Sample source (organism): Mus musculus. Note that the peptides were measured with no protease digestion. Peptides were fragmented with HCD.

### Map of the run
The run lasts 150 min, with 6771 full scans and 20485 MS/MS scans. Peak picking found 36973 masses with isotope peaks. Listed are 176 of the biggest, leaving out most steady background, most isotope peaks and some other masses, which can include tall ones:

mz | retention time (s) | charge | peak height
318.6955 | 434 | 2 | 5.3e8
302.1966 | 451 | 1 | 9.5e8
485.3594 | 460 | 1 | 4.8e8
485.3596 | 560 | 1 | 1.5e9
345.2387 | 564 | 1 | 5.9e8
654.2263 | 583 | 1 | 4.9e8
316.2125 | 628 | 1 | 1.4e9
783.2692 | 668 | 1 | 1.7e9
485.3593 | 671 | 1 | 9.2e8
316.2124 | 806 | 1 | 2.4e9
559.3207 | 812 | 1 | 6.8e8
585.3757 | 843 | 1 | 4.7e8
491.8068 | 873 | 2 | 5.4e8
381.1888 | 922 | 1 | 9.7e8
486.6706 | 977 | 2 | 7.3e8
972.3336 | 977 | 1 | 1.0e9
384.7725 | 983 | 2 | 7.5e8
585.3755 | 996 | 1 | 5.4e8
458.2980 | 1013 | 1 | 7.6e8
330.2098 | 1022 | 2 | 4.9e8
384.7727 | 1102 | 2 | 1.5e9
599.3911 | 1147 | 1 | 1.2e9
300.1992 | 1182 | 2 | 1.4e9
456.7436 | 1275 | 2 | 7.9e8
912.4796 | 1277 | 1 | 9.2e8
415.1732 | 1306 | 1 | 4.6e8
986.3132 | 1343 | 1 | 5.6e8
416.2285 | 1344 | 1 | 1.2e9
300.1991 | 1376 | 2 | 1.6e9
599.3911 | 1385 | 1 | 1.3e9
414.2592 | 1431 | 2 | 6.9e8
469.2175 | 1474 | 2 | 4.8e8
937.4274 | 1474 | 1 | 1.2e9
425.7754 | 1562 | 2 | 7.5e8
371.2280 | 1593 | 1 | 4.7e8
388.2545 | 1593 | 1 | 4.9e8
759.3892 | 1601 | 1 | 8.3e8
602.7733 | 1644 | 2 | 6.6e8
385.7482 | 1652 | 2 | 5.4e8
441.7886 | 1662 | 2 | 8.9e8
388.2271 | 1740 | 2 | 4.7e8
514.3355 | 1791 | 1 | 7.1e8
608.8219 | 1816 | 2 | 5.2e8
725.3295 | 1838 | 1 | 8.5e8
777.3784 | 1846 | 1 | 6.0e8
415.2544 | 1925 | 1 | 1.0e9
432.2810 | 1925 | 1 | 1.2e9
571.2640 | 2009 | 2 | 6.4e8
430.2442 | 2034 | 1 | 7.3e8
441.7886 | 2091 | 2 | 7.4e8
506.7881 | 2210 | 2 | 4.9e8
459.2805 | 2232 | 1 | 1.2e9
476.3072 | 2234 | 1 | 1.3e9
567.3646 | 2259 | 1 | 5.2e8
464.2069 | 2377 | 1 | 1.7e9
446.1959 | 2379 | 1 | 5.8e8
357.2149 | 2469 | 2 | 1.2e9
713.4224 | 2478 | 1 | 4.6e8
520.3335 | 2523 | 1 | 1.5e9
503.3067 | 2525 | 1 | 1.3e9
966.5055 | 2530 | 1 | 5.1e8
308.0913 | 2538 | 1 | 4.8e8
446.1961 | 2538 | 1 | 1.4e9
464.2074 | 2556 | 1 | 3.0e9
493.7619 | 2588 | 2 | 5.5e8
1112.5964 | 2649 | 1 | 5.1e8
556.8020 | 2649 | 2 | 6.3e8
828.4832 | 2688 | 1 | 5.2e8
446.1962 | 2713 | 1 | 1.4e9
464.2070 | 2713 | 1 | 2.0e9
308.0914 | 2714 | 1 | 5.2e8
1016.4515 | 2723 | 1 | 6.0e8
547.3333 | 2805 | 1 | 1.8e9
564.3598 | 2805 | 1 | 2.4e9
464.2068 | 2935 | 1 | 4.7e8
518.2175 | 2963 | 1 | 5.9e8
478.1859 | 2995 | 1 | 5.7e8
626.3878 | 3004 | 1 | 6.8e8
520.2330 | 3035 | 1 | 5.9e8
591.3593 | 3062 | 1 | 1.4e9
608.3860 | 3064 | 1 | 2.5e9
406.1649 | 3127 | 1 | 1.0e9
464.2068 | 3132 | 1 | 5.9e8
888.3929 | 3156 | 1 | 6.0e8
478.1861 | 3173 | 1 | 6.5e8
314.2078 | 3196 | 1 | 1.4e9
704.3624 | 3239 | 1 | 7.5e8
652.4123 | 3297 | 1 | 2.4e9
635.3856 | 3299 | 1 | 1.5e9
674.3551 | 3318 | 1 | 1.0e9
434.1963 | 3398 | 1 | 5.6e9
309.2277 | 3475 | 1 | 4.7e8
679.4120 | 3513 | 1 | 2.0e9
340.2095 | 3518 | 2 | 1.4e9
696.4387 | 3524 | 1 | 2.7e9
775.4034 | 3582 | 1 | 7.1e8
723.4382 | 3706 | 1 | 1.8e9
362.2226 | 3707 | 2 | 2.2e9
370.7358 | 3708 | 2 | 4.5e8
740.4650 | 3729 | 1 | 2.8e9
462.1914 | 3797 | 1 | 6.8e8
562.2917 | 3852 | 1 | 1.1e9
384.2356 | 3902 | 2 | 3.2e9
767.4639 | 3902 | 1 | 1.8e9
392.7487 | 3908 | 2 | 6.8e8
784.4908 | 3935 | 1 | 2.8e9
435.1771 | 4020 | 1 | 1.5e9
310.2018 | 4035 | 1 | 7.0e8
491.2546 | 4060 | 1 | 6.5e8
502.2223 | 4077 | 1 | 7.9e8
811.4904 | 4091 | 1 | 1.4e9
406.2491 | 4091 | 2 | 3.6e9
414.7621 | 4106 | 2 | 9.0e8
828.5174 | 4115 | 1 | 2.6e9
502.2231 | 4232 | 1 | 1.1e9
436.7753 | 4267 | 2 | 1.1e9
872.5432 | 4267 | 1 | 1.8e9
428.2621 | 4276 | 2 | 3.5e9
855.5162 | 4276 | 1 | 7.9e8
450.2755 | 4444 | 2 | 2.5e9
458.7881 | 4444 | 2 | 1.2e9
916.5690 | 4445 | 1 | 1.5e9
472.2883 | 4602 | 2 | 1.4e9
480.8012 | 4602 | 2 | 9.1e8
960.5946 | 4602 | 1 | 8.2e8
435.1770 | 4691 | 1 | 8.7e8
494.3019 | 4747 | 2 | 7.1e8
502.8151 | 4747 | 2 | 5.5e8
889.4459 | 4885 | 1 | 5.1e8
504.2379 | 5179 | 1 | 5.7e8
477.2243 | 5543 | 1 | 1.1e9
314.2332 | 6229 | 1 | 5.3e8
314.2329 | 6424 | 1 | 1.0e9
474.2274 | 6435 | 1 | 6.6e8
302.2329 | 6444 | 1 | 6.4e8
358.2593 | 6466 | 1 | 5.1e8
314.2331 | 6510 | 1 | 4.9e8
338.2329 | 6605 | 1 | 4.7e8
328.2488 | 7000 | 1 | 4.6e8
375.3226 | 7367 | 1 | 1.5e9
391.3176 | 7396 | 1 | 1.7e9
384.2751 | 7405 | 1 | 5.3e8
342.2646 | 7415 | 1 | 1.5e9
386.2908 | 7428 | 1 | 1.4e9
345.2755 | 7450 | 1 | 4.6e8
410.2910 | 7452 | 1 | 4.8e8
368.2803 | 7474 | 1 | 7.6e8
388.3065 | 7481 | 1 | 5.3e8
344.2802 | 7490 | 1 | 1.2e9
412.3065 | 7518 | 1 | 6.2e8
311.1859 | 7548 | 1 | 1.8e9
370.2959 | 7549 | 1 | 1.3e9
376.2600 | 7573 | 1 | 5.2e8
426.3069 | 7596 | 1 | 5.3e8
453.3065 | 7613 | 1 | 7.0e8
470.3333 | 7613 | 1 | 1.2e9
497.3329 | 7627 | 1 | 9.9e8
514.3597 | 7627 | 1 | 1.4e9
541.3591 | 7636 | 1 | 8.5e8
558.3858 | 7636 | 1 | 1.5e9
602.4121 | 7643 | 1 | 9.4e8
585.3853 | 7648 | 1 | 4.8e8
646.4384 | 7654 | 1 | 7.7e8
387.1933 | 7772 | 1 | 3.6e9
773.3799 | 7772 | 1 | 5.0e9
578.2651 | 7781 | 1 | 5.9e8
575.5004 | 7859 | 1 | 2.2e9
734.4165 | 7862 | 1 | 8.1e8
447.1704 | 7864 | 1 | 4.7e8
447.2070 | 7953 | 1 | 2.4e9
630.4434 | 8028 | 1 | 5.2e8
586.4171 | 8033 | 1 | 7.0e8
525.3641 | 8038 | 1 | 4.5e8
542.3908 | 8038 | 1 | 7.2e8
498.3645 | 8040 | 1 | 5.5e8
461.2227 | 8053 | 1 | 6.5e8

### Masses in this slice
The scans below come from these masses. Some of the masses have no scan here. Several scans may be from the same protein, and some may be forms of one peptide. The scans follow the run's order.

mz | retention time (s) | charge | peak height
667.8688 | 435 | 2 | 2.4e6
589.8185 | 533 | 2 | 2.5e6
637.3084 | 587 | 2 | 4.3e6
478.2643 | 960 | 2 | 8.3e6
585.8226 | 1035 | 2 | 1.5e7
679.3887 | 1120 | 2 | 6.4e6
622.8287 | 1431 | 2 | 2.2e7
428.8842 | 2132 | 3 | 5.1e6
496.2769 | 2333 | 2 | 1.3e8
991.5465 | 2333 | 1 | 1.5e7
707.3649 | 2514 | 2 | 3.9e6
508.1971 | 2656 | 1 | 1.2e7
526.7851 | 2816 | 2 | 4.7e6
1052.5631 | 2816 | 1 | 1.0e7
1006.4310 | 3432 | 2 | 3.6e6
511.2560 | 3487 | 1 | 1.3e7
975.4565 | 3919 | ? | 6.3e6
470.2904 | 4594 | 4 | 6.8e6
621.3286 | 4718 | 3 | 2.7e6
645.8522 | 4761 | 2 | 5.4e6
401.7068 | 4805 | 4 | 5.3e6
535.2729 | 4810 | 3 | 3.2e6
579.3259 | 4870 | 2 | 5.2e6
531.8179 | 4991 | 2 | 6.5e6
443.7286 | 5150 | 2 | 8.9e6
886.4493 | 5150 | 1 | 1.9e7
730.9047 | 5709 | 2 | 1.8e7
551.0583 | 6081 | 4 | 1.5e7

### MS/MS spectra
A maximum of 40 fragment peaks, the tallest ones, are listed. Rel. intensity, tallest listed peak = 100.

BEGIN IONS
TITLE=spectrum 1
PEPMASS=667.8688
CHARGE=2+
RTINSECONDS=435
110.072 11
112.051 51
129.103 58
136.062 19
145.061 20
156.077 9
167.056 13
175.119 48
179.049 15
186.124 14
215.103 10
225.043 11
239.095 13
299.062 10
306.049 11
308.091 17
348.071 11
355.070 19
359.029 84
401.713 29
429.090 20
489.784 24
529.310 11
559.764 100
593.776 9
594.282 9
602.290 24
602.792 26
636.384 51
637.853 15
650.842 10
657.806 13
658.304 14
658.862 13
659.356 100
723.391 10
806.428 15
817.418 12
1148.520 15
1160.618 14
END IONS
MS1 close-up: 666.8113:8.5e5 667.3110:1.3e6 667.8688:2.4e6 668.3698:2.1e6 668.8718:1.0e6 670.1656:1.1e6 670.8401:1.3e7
Top hit: NLERVGHPKER
Confidence: 90%
Next best: none
Assigned peaks: 110.072 immonium H; 175.119 y(1); 489.784 y(8) 2+; 529.310 y(4); 658.862 prec-H2O 2+; 659.356 prec-NH3 2+; 723.391 y(6); 806.428 b(7); 1160.618 b(10)

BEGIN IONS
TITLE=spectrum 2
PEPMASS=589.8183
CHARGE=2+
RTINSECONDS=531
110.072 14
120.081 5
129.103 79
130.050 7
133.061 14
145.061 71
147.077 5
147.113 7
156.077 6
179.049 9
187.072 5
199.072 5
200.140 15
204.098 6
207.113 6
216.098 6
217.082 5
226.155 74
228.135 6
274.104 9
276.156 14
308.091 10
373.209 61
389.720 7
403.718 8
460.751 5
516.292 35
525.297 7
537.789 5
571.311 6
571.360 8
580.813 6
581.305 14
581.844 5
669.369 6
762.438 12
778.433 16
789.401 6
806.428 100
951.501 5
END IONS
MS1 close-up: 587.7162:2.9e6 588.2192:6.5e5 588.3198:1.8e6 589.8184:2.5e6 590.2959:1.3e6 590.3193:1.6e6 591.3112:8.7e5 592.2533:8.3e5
Top hit: NLERVGHPKE
Confidence: 99%
Next best: none
Assigned peaks: 110.072 immonium H; 130.050 y(1)-H2O; 200.140 a(2); 226.155 internal-PK; 228.135 b(2); 276.156 y(2); 373.209 y(3); 403.718 b(7) 2+; 516.292 b(9) 2+; 580.813 prec-H2O 2+; 581.305 prec-NH3 2+; 669.369 b(6); 778.433 a(7); 789.401 b(7)-NH3; 806.428 b(7); 951.501 y(8)

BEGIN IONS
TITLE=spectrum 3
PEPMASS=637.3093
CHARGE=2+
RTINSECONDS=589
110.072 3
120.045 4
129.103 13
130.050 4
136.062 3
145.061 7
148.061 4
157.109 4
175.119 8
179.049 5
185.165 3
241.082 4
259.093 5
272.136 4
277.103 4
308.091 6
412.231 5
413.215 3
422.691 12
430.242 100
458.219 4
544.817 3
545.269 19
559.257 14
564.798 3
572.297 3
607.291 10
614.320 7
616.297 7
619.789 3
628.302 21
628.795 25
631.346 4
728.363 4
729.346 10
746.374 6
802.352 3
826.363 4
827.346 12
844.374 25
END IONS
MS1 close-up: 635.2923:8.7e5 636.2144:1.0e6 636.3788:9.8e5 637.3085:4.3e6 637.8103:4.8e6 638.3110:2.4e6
Top hit: [+42.0106]-MQRRDDPASR
Confidence: 99%
Next best: none
Assigned peaks: 157.109 y(1)-H2O; 175.119 y(1); 272.136 internal-RD; 412.231 y(4)-H2O; 413.215 y(4)-NH3; 422.691 b(6) 2+; 430.242 y(4); 458.219 b(3); 545.269 y(5); 614.320 b(4); 628.302 prec-H2O 2+; 628.795 prec-NH3 2+; 729.346 b(5); 826.363 b(6)-H2O; 827.346 b(6)-NH3; 844.374 b(6)

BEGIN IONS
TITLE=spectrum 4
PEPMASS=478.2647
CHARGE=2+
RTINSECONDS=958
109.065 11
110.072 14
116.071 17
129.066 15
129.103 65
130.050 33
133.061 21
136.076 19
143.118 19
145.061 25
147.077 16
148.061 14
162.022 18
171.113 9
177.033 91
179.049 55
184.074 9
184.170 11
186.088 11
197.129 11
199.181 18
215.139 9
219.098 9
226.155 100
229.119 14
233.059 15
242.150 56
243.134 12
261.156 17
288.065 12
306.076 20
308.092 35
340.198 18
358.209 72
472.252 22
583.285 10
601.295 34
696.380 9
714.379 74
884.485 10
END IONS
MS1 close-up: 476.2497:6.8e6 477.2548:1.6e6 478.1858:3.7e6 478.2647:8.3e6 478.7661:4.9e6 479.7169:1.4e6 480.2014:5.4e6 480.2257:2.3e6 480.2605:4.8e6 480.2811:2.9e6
Top hit: AGILENPKN
Confidence: 99%
Next best: none
Assigned peaks: 129.066 b(2); 133.061 y(1); 242.150 b(3); 261.156 y(2); 340.198 y(3)-H2O; 358.209 y(3); 472.252 y(4); 583.285 y(5)-H2O; 601.295 y(5); 714.379 y(6); 884.485 y(8)

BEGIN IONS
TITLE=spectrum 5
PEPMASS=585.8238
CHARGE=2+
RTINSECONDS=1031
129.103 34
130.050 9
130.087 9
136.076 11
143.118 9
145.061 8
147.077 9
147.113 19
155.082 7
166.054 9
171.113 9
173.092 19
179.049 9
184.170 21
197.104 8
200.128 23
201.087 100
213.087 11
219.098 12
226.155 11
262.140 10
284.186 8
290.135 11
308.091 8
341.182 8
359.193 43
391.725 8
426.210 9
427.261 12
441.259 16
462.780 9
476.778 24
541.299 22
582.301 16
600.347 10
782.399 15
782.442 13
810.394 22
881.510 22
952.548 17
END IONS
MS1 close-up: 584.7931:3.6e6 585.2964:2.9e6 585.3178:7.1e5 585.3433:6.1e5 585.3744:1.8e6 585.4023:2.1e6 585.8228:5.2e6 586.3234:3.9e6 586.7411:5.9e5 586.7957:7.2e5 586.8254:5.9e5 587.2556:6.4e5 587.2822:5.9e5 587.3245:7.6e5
Top hit: PKKLDEAVAEA
Confidence: 99%
Next best: none
Assigned peaks: 201.087 y(2)-H2O; 219.098 y(2); 226.155 b(2); 290.135 y(3); 391.725 b(7) 2+; 441.259 b(8) 2+; 476.778 b(9) 2+; 541.299 b(10) 2+; 782.442 b(7); 881.510 b(8); 952.548 b(9)

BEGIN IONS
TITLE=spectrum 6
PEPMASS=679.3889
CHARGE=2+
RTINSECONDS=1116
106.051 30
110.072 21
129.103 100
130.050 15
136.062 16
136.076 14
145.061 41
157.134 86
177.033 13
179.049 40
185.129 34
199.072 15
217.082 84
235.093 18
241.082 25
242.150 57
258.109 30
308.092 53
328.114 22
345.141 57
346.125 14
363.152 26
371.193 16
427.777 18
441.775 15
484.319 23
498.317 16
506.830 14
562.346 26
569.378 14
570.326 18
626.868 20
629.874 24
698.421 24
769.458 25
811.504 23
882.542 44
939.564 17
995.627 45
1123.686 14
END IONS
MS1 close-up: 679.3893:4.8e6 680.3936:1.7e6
Top hit: AIKKQAEILQES
Confidence: 99%
Next best: none
Assigned peaks: 106.051 y(1); 157.134 a(2); 185.129 b(2); 217.082 y(2)-H2O; 235.093 y(2); 242.150 internal-LQ; 258.109 internal-QE; 345.141 y(3)-H2O; 346.125 y(3)-NH3; 363.152 y(3); 371.193 internal-LQE; 441.775 b(8) 2+; 498.317 b(9) 2+; 562.346 b(10) 2+; 569.378 b(5); 626.868 b(11) 2+; 769.458 b(7); 882.542 b(8); 995.627 b(9); 1123.686 b(10)

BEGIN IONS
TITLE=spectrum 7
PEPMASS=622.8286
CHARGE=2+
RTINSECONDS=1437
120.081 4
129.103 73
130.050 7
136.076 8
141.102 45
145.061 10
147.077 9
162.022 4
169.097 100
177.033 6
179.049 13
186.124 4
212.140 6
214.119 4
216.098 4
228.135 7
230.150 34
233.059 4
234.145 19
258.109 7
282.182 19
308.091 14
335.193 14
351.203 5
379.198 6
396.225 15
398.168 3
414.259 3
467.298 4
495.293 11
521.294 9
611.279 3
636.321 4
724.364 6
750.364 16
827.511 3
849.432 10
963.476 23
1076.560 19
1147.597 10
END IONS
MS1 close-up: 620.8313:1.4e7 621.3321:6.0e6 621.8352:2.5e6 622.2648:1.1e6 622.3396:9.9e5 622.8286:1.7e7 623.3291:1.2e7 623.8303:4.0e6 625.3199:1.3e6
Top hit: PAINVNDSVTKS
Confidence: 99%
Next best: none
Assigned peaks: 141.102 a(2); 169.097 b(2); 186.124 internal-NV-CO; 212.140 internal-TK-H2O; 214.119 internal-NV; 228.135 internal-IN; 230.150 internal-TK; 234.145 y(2); 282.182 b(3); 335.193 y(3); 379.198 b(4)-NH3; 396.225 b(4); 467.298 a(5); 495.293 b(5); 521.294 y(5); 636.321 y(6); 724.364 b(7); 750.364 y(7); 849.432 y(8); 963.476 y(9); 1076.560 y(10); 1147.597 y(11)

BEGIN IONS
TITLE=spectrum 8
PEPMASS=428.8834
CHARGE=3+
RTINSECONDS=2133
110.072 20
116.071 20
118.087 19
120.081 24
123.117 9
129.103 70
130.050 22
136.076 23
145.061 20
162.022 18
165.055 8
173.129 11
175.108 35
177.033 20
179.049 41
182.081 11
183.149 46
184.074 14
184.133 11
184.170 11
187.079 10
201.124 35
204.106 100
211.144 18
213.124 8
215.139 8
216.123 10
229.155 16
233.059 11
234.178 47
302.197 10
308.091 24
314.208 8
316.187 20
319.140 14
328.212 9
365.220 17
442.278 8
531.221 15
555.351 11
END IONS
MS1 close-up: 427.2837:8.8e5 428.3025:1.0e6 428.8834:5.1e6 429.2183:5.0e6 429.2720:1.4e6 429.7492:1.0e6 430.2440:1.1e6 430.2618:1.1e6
Top hit: PINGPFKPDHY
Confidence: 90%
Next best: none
Assigned peaks: 110.072 immonium H; 120.081 immonium F; 136.076 immonium Y; 182.081 y(1); 183.149 a(2); 211.144 b(2); 319.140 y(2); 531.221 y(4)

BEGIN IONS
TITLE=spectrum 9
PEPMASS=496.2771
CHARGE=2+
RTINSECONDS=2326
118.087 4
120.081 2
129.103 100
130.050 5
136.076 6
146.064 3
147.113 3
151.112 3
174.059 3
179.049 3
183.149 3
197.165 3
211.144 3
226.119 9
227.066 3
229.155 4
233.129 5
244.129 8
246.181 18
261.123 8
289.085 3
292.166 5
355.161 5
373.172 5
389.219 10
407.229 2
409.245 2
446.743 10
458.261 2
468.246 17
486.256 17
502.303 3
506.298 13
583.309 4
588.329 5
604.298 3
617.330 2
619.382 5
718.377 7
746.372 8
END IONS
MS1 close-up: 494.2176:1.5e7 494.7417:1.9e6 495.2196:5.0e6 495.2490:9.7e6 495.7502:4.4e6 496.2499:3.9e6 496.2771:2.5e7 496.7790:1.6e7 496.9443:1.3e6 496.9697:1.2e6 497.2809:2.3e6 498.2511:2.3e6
Top hit: [+42.0106]-SDKLPYKV
Confidence: 99%
Next best: none
Assigned peaks: 118.087 y(1); 130.050 b(1); 136.076 immonium Y; 227.066 b(2)-H2O; 229.155 y(2)-NH3; 246.181 y(2); 355.161 b(3)-H2O; 373.172 b(3); 389.219 internal-PYK; 409.245 y(3); 458.261 a(4); 468.246 b(4)-H2O; 486.256 b(4); 502.303 internal-KLPY; 506.298 y(4); 583.309 b(5); 619.382 y(5); 718.377 a(6); 746.372 b(6)

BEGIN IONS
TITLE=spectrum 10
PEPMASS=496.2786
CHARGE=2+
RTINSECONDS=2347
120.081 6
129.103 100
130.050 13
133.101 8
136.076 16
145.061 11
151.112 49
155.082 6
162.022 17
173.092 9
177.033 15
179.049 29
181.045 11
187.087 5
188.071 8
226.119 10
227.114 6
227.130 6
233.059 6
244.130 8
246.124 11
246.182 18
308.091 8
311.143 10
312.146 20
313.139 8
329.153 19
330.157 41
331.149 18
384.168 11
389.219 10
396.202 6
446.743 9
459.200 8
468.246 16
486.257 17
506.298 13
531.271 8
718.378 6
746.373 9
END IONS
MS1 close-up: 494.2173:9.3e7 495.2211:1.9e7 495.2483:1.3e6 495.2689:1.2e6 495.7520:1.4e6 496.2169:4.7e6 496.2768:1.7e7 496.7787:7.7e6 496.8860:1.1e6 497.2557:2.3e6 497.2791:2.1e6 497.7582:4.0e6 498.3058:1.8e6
Same precursor as scan 9 and at about the same time. Shared peaks include scan 9's b(1), b(4), b(6), y(2) and y(4).
Top hit: [+42.0106]-SDKLPYKV
Confidence: 90%
Next best: none
Assigned peaks: 130.050 b(1); 136.076 immonium Y; 246.182 y(2); 468.246 b(4)-H2O; 486.257 b(4); 506.298 y(4); 718.378 a(6); 746.373 b(6)

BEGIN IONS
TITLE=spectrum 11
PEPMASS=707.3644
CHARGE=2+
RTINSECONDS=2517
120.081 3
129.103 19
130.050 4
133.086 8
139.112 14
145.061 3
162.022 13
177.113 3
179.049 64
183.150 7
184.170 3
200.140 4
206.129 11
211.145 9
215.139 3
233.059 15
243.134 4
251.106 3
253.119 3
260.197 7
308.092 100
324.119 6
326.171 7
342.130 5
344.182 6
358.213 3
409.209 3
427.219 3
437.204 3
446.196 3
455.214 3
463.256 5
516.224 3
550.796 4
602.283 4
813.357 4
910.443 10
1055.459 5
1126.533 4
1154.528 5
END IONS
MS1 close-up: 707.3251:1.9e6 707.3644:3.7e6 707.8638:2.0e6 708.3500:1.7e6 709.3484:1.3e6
Top hit: [+42.0106]-MDRAPAEQNVKL
Confidence: 90%
Next best: none
Assigned peaks: 260.197 y(2); 516.224 b(4); 813.357 b(7); 1055.459 b(9); 1126.533 a(10); 1154.528 b(10)

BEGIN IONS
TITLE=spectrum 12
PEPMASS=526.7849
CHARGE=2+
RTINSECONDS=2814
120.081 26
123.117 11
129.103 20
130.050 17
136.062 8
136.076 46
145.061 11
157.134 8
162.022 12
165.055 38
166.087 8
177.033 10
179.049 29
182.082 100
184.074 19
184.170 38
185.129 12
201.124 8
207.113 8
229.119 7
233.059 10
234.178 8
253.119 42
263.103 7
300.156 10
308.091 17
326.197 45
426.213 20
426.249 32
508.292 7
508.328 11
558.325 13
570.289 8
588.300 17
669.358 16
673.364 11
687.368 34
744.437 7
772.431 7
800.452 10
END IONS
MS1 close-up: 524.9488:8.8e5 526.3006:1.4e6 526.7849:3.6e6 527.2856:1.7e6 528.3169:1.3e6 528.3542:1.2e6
Top hit: [+42.0106]-SSKGSVVLAY
Confidence: 95%
Next best: none
Assigned peaks: 130.050 b(1); 136.076 immonium Y; 182.082 y(1); 253.119 y(2); 570.289 b(6)-H2O; 588.300 b(6); 669.358 b(7)-H2O; 687.368 b(7); 800.452 b(8)

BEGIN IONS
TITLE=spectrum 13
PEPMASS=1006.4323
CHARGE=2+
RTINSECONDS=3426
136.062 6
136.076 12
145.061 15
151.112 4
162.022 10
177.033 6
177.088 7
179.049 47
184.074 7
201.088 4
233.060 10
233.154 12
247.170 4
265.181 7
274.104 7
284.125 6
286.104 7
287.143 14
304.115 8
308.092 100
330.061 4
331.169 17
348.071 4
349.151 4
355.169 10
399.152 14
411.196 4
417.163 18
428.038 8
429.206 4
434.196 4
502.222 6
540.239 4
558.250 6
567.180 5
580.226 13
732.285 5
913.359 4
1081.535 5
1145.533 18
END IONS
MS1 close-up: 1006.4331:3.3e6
Top hit: [+42.0106]-ASTDYSTYSQAAAQQGYSA
Confidence: 60%
Next best: none
Assigned peaks: 136.076 immonium Y; 177.088 y(2); 201.088 b(2); 284.125 b(3)-H2O; 399.152 b(4)-H2O; 417.163 b(4); 580.226 b(5); 913.359 b(8)-H2O

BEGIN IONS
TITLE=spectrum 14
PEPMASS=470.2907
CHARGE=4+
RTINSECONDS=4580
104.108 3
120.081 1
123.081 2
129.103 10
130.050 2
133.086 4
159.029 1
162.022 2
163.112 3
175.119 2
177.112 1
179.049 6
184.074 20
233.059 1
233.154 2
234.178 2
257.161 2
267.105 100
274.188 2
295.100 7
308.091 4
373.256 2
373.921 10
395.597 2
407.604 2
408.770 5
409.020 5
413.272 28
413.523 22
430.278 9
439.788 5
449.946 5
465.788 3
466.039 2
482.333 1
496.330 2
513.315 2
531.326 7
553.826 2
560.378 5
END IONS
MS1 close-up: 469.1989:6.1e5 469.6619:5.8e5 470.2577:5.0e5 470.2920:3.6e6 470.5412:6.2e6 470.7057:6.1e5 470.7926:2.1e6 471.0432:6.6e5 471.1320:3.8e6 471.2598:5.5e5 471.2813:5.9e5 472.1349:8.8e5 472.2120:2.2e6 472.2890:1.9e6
Top hit: [+42.0106]-ADPRVRQIKIKTGVVR
Confidence: 90%
Next best: none
Assigned peaks: 175.119 y(1); 257.161 y(2)-NH3; 274.188 y(2); 373.256 y(3); 413.272 y(14) 4+; 413.523 y(14) 4+ isotope; 430.278 y(4); 449.946 b(11) 3+; 465.788 prec-H2O 4+; 466.039 prec-NH3 4+; 513.315 y(5)-H2O; 531.326 y(5); 553.826 b(9) 2+

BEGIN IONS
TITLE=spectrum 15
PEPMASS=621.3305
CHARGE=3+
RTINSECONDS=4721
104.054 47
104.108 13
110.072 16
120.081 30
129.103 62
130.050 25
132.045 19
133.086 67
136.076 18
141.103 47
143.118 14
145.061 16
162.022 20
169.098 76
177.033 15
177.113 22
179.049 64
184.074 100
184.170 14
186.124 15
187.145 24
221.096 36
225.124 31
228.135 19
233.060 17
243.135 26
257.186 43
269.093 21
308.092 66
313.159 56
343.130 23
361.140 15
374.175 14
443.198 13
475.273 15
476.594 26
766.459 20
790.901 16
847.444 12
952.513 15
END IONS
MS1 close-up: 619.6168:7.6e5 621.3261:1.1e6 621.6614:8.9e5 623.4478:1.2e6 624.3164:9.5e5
Top hit: PAINVNDSVTKSKFDNL
Confidence: 60%
Next best: none
Assigned peaks: 120.081 immonium F; 141.103 a(2); 169.098 b(2); 228.135 y(2)-H2O; 790.901 y(14) 2+; 847.444 y(15) 2+; 952.513 y(8)

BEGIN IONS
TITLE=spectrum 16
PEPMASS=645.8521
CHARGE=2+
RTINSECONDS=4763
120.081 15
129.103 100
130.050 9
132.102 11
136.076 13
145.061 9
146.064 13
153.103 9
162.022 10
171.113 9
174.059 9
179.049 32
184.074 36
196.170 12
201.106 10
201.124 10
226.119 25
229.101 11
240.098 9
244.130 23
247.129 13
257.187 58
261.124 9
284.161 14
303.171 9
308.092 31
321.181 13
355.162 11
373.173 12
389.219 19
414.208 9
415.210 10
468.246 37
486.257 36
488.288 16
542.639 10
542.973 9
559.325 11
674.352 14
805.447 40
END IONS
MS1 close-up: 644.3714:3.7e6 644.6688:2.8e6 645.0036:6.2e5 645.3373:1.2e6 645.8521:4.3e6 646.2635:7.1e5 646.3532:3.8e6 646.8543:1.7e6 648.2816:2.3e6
Compared with scan 10, this peptide measures about 299.15 Da heavier. The peaks in common include scan 10's b(1) and b(4). Shifted by that mass: scan 10's y(4) to 805.447 (y(7) here).
Top hit: [+42.0106]-SDKLPYKVADI
Confidence: 99%
Next best: none
Assigned peaks: 130.050 b(1); 132.102 y(1); 136.076 immonium Y; 247.129 y(2); 355.162 b(3)-H2O; 373.173 b(3); 389.219 internal-PYK; 468.246 b(4)-H2O; 486.257 b(4); 488.288 internal-PYKV; 559.325 internal-PYKVA; 674.352 internal-PYKVAD; 805.447 y(7)

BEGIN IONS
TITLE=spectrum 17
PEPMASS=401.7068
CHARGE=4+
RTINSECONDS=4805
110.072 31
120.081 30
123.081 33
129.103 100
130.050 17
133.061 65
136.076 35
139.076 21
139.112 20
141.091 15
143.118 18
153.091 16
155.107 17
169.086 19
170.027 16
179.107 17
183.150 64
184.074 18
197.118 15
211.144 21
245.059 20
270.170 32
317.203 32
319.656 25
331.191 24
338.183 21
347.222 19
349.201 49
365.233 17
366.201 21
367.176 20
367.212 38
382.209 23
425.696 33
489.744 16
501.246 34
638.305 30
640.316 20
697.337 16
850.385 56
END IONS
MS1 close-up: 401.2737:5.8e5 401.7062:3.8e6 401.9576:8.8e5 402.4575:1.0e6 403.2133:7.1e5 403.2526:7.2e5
Against scan 8, this peptide measures about 319.17 Da heavier. Recurring here: scan 8's b(2). Shifted by that mass: that scan's y(1) to 501.246 (y(3) here), y(2) to 638.305 (y(4) here), y(4) to 850.385 (y(6) here).
Top hit: PINGPFKPDHYRY
Confidence: 99%
Next best: none
Assigned peaks: 110.072 immonium H; 120.081 immonium F; 136.076 immonium Y; 183.150 a(2); 211.144 b(2); 319.656 y(4) 2+; 338.183 y(2); 382.209 b(4); 425.696 y(6) 2+; 489.744 y(7) 2+; 501.246 y(3); 638.305 y(4); 640.316 y(10) 2+; 697.337 y(11) 2+; 850.385 y(6)

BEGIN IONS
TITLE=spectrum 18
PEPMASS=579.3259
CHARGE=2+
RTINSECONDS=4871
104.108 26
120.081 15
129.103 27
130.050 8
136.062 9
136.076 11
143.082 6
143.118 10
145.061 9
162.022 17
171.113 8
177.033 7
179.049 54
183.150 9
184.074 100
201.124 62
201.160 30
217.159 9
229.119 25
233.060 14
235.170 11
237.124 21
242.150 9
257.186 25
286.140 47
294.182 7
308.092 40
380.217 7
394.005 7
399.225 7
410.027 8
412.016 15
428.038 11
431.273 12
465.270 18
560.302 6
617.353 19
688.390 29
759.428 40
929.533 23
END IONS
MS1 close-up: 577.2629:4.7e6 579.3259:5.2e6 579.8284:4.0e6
Top hit: DIGLAAWGRKA
Confidence: 99%
Next best: none
Assigned peaks: 201.124 a(2); 229.119 b(2); 242.150 internal-GLA; 286.140 b(3); 380.217 y(7) 2+; 399.225 b(4); 431.273 y(4); 465.270 y(9) 2+; 617.353 y(5); 688.390 y(6); 759.428 y(7); 929.533 y(9)

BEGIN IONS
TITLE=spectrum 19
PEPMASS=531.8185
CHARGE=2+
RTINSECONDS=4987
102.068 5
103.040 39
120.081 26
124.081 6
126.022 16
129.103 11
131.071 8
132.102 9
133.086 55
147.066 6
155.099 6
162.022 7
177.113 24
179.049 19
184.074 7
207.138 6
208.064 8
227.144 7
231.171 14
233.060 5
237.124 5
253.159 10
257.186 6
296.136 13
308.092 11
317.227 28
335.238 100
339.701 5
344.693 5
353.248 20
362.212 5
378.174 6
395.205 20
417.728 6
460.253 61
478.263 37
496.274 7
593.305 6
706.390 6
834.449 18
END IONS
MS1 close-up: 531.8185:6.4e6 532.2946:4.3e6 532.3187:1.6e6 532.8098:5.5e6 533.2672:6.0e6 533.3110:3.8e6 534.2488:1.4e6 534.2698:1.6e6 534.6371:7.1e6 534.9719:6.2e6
Top hit: unknown

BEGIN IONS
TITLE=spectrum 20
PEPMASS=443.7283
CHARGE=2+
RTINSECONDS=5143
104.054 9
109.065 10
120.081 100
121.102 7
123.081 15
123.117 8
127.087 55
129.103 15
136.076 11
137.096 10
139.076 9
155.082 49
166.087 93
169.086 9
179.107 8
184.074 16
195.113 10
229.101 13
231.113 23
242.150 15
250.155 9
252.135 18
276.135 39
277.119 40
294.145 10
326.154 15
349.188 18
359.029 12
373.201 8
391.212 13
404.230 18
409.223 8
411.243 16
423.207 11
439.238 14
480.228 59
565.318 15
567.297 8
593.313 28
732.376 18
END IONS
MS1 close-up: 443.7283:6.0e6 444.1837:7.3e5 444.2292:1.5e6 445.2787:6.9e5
Top hit: GPPPMIQF
Confidence: 99%
Next best: none
Assigned peaks: 104.054 immonium M; 120.081 immonium F; 127.087 a(2); 155.082 b(2); 166.087 y(1); 195.113 internal-PP; 229.101 internal-PM; 242.150 internal-IQ; 252.135 b(3); 276.135 y(2)-H2O; 277.119 y(2)-NH3; 294.145 y(2); 326.154 internal-PPM; 349.188 b(4); 423.207 internal-PPPM; 439.238 internal-PPMI; 480.228 b(5); 565.318 a(6); 567.297 internal-PPMIQ; 593.313 b(6); 732.376 y(6)

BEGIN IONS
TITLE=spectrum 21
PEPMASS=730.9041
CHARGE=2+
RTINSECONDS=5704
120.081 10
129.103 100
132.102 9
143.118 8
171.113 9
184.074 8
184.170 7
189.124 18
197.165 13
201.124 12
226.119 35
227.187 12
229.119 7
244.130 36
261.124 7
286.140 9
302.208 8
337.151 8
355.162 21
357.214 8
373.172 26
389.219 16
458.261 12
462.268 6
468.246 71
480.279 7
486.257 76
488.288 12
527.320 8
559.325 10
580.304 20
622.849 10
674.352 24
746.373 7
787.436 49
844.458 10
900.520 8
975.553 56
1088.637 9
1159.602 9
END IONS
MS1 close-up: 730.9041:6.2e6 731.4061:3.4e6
Against scan 16, this peptide measures about 170.10 Da heavier. The peaks in common include that scan's b(3), b(4) and y(1). Shifted by that mass: scan 16's y(7) to 975.553 (y(9) here).
Top hit: [+42.0106]-SDKLPYKVADIGL
Confidence: 99%
Next best: none
Assigned peaks: 132.102 y(1); 171.113 y(2)-H2O; 189.124 y(2); 201.124 internal-DI-CO; 229.119 internal-DI; 244.130 internal-DK; 261.124 internal-PY; 286.140 internal-VAD; 302.208 y(3); 355.162 b(3)-H2O; 357.214 internal-DKL; 373.172 b(3); 389.219 internal-PYK; 458.261 a(4); 462.268 internal-YKVA; 468.246 b(4)-H2O; 486.257 b(4); 488.288 internal-PYKV; 559.325 internal-PYKVA; 580.304 b(10) 2+; 674.352 internal-PYKVAD; 746.373 b(6); 975.553 y(9); 1088.637 y(10); 1159.602 b(10)

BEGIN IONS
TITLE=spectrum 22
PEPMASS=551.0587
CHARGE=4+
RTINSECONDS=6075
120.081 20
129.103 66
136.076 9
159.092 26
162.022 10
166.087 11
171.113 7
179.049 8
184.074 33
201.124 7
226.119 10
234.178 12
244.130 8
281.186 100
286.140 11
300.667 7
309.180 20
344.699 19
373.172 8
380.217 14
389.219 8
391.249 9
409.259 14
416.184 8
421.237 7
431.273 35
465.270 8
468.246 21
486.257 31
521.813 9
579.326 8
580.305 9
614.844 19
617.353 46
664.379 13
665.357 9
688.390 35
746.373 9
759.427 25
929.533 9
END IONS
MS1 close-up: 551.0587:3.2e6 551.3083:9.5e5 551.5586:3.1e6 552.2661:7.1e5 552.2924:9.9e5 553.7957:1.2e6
Against scan 21, the neutral mass is about 740.41 Da heavier. Shared peaks include scan 21's b(3), b(4), b(6) and b(10) 2+. Shifted by that mass: scan 21's y(2) to 929.533 (y(9) here).
Top hit: [+42.0106]-SDKLPYKVADIGLAAWGRKA
Confidence: 99%
Next best: none
Assigned peaks: 136.076 immonium Y; 159.092 immonium W; 171.113 internal-VA; 201.124 y(2)-NH3; 244.130 internal-DK; 286.140 internal-VAD; 300.667 y(5)-NH3 2+; 309.180 y(5) 2+; 344.699 y(6) 2+; 373.172 b(3); 380.217 y(7) 2+; 389.219 internal-PYK; 431.273 y(4); 465.270 y(9) 2+; 468.246 b(4)-H2O; 486.257 b(4); 521.813 y(10) 2+; 579.326 y(11) 2+; 580.305 b(10) 2+; 614.844 y(12) 2+; 617.353 y(5); 664.379 y(13) 2+; 665.357 b(12) 2+; 688.390 y(6); 746.373 b(6); 759.427 y(7); 929.533 y(9)

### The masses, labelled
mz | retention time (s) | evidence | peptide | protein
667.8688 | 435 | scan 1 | NLERVGHPKER | Cyb5r3
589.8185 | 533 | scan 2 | NLERVGHPKE | Cyb5r3
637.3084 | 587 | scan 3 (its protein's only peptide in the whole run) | [+42.0106]-MQRRDDPASR | Khdrbs1 (rests on one peptide)
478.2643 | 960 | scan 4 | AGILENPKN | Ass1
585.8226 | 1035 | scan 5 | PKKLDEAVAEA | Ahcy
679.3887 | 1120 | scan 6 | AIKKQAEILQES | Tbca
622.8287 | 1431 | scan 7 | PAINVNDSVTKS | Ahcy
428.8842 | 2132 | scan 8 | PINGPFKPDHY | Ahcy
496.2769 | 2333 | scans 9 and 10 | [+42.0106]-SDKLPYKV | Ahcy
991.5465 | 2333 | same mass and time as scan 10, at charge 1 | [+42.0106]-SDKLPYKV | Ahcy
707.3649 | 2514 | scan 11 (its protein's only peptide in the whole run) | [+42.0106]-MDRAPAEQNVKL | Secisbp2l (rests on one peptide)
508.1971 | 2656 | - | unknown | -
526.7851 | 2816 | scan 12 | [+42.0106]-SSKGSVVLAY | Ass1
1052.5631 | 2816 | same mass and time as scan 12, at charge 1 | [+42.0106]-SSKGSVVLAY | Ass1
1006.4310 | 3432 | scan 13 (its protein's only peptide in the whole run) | [+42.0106]-ASTDYSTYSQAAAQQGYSA (uncertain) | Ewsr1, if the peptide is right (rests on one peptide)
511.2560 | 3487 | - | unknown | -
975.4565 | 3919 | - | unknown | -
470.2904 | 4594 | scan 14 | [+42.0106]-ADPRVRQIKIKTGVVR | Tbca
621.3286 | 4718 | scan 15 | PAINVNDSVTKSKFDNL (uncertain) | Ahcy, if the peptide is right
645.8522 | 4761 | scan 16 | [+42.0106]-SDKLPYKVADI | Ahcy
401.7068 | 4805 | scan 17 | PINGPFKPDHYRY | Ahcy
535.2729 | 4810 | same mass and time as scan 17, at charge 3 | PINGPFKPDHYRY | Ahcy
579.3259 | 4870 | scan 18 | DIGLAAWGRKA | Ahcy
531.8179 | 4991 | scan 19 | unknown | -
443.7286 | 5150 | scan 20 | GPPPMIQF | Cyb5r3
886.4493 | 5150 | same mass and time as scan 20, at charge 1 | GPPPMIQF | Cyb5r3
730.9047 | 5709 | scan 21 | [+42.0106]-SDKLPYKVADIGL | Ahcy
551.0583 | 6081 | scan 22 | [+42.0106]-SDKLPYKVADIGLAAWGRKA | Ahcy

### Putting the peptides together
- Scans 1, 2 and 20: 3 peptides of NADH-cytochrome b5 reductase 3 (Cyb5r3, Q9DCN2). These scans cover residues 275-282 and 287-297 of its 301 residues.
- Scans 4 and 12: 2 peptides of Argininosuccinate synthase (Ass1, P16460). These scans cover residues 2-11 and 192-200 of its 412 residues.
- Scans 5, 7, 8, 9, 10, 16, 17, 18, 21 and 22: 9 peptides of Adenosylhomocysteinase (Ahcy, P50247). These scans cover residues 2-21, 176-187, 387-397 and 420-432 of its 432 residues. Scan 15 may belong here too.
- Scans 6 and 14: 2 peptides of Tubulin-specific chaperone A (Tbca, P48428). These scans cover residues 2-17 and 49-60 of its 108 residues.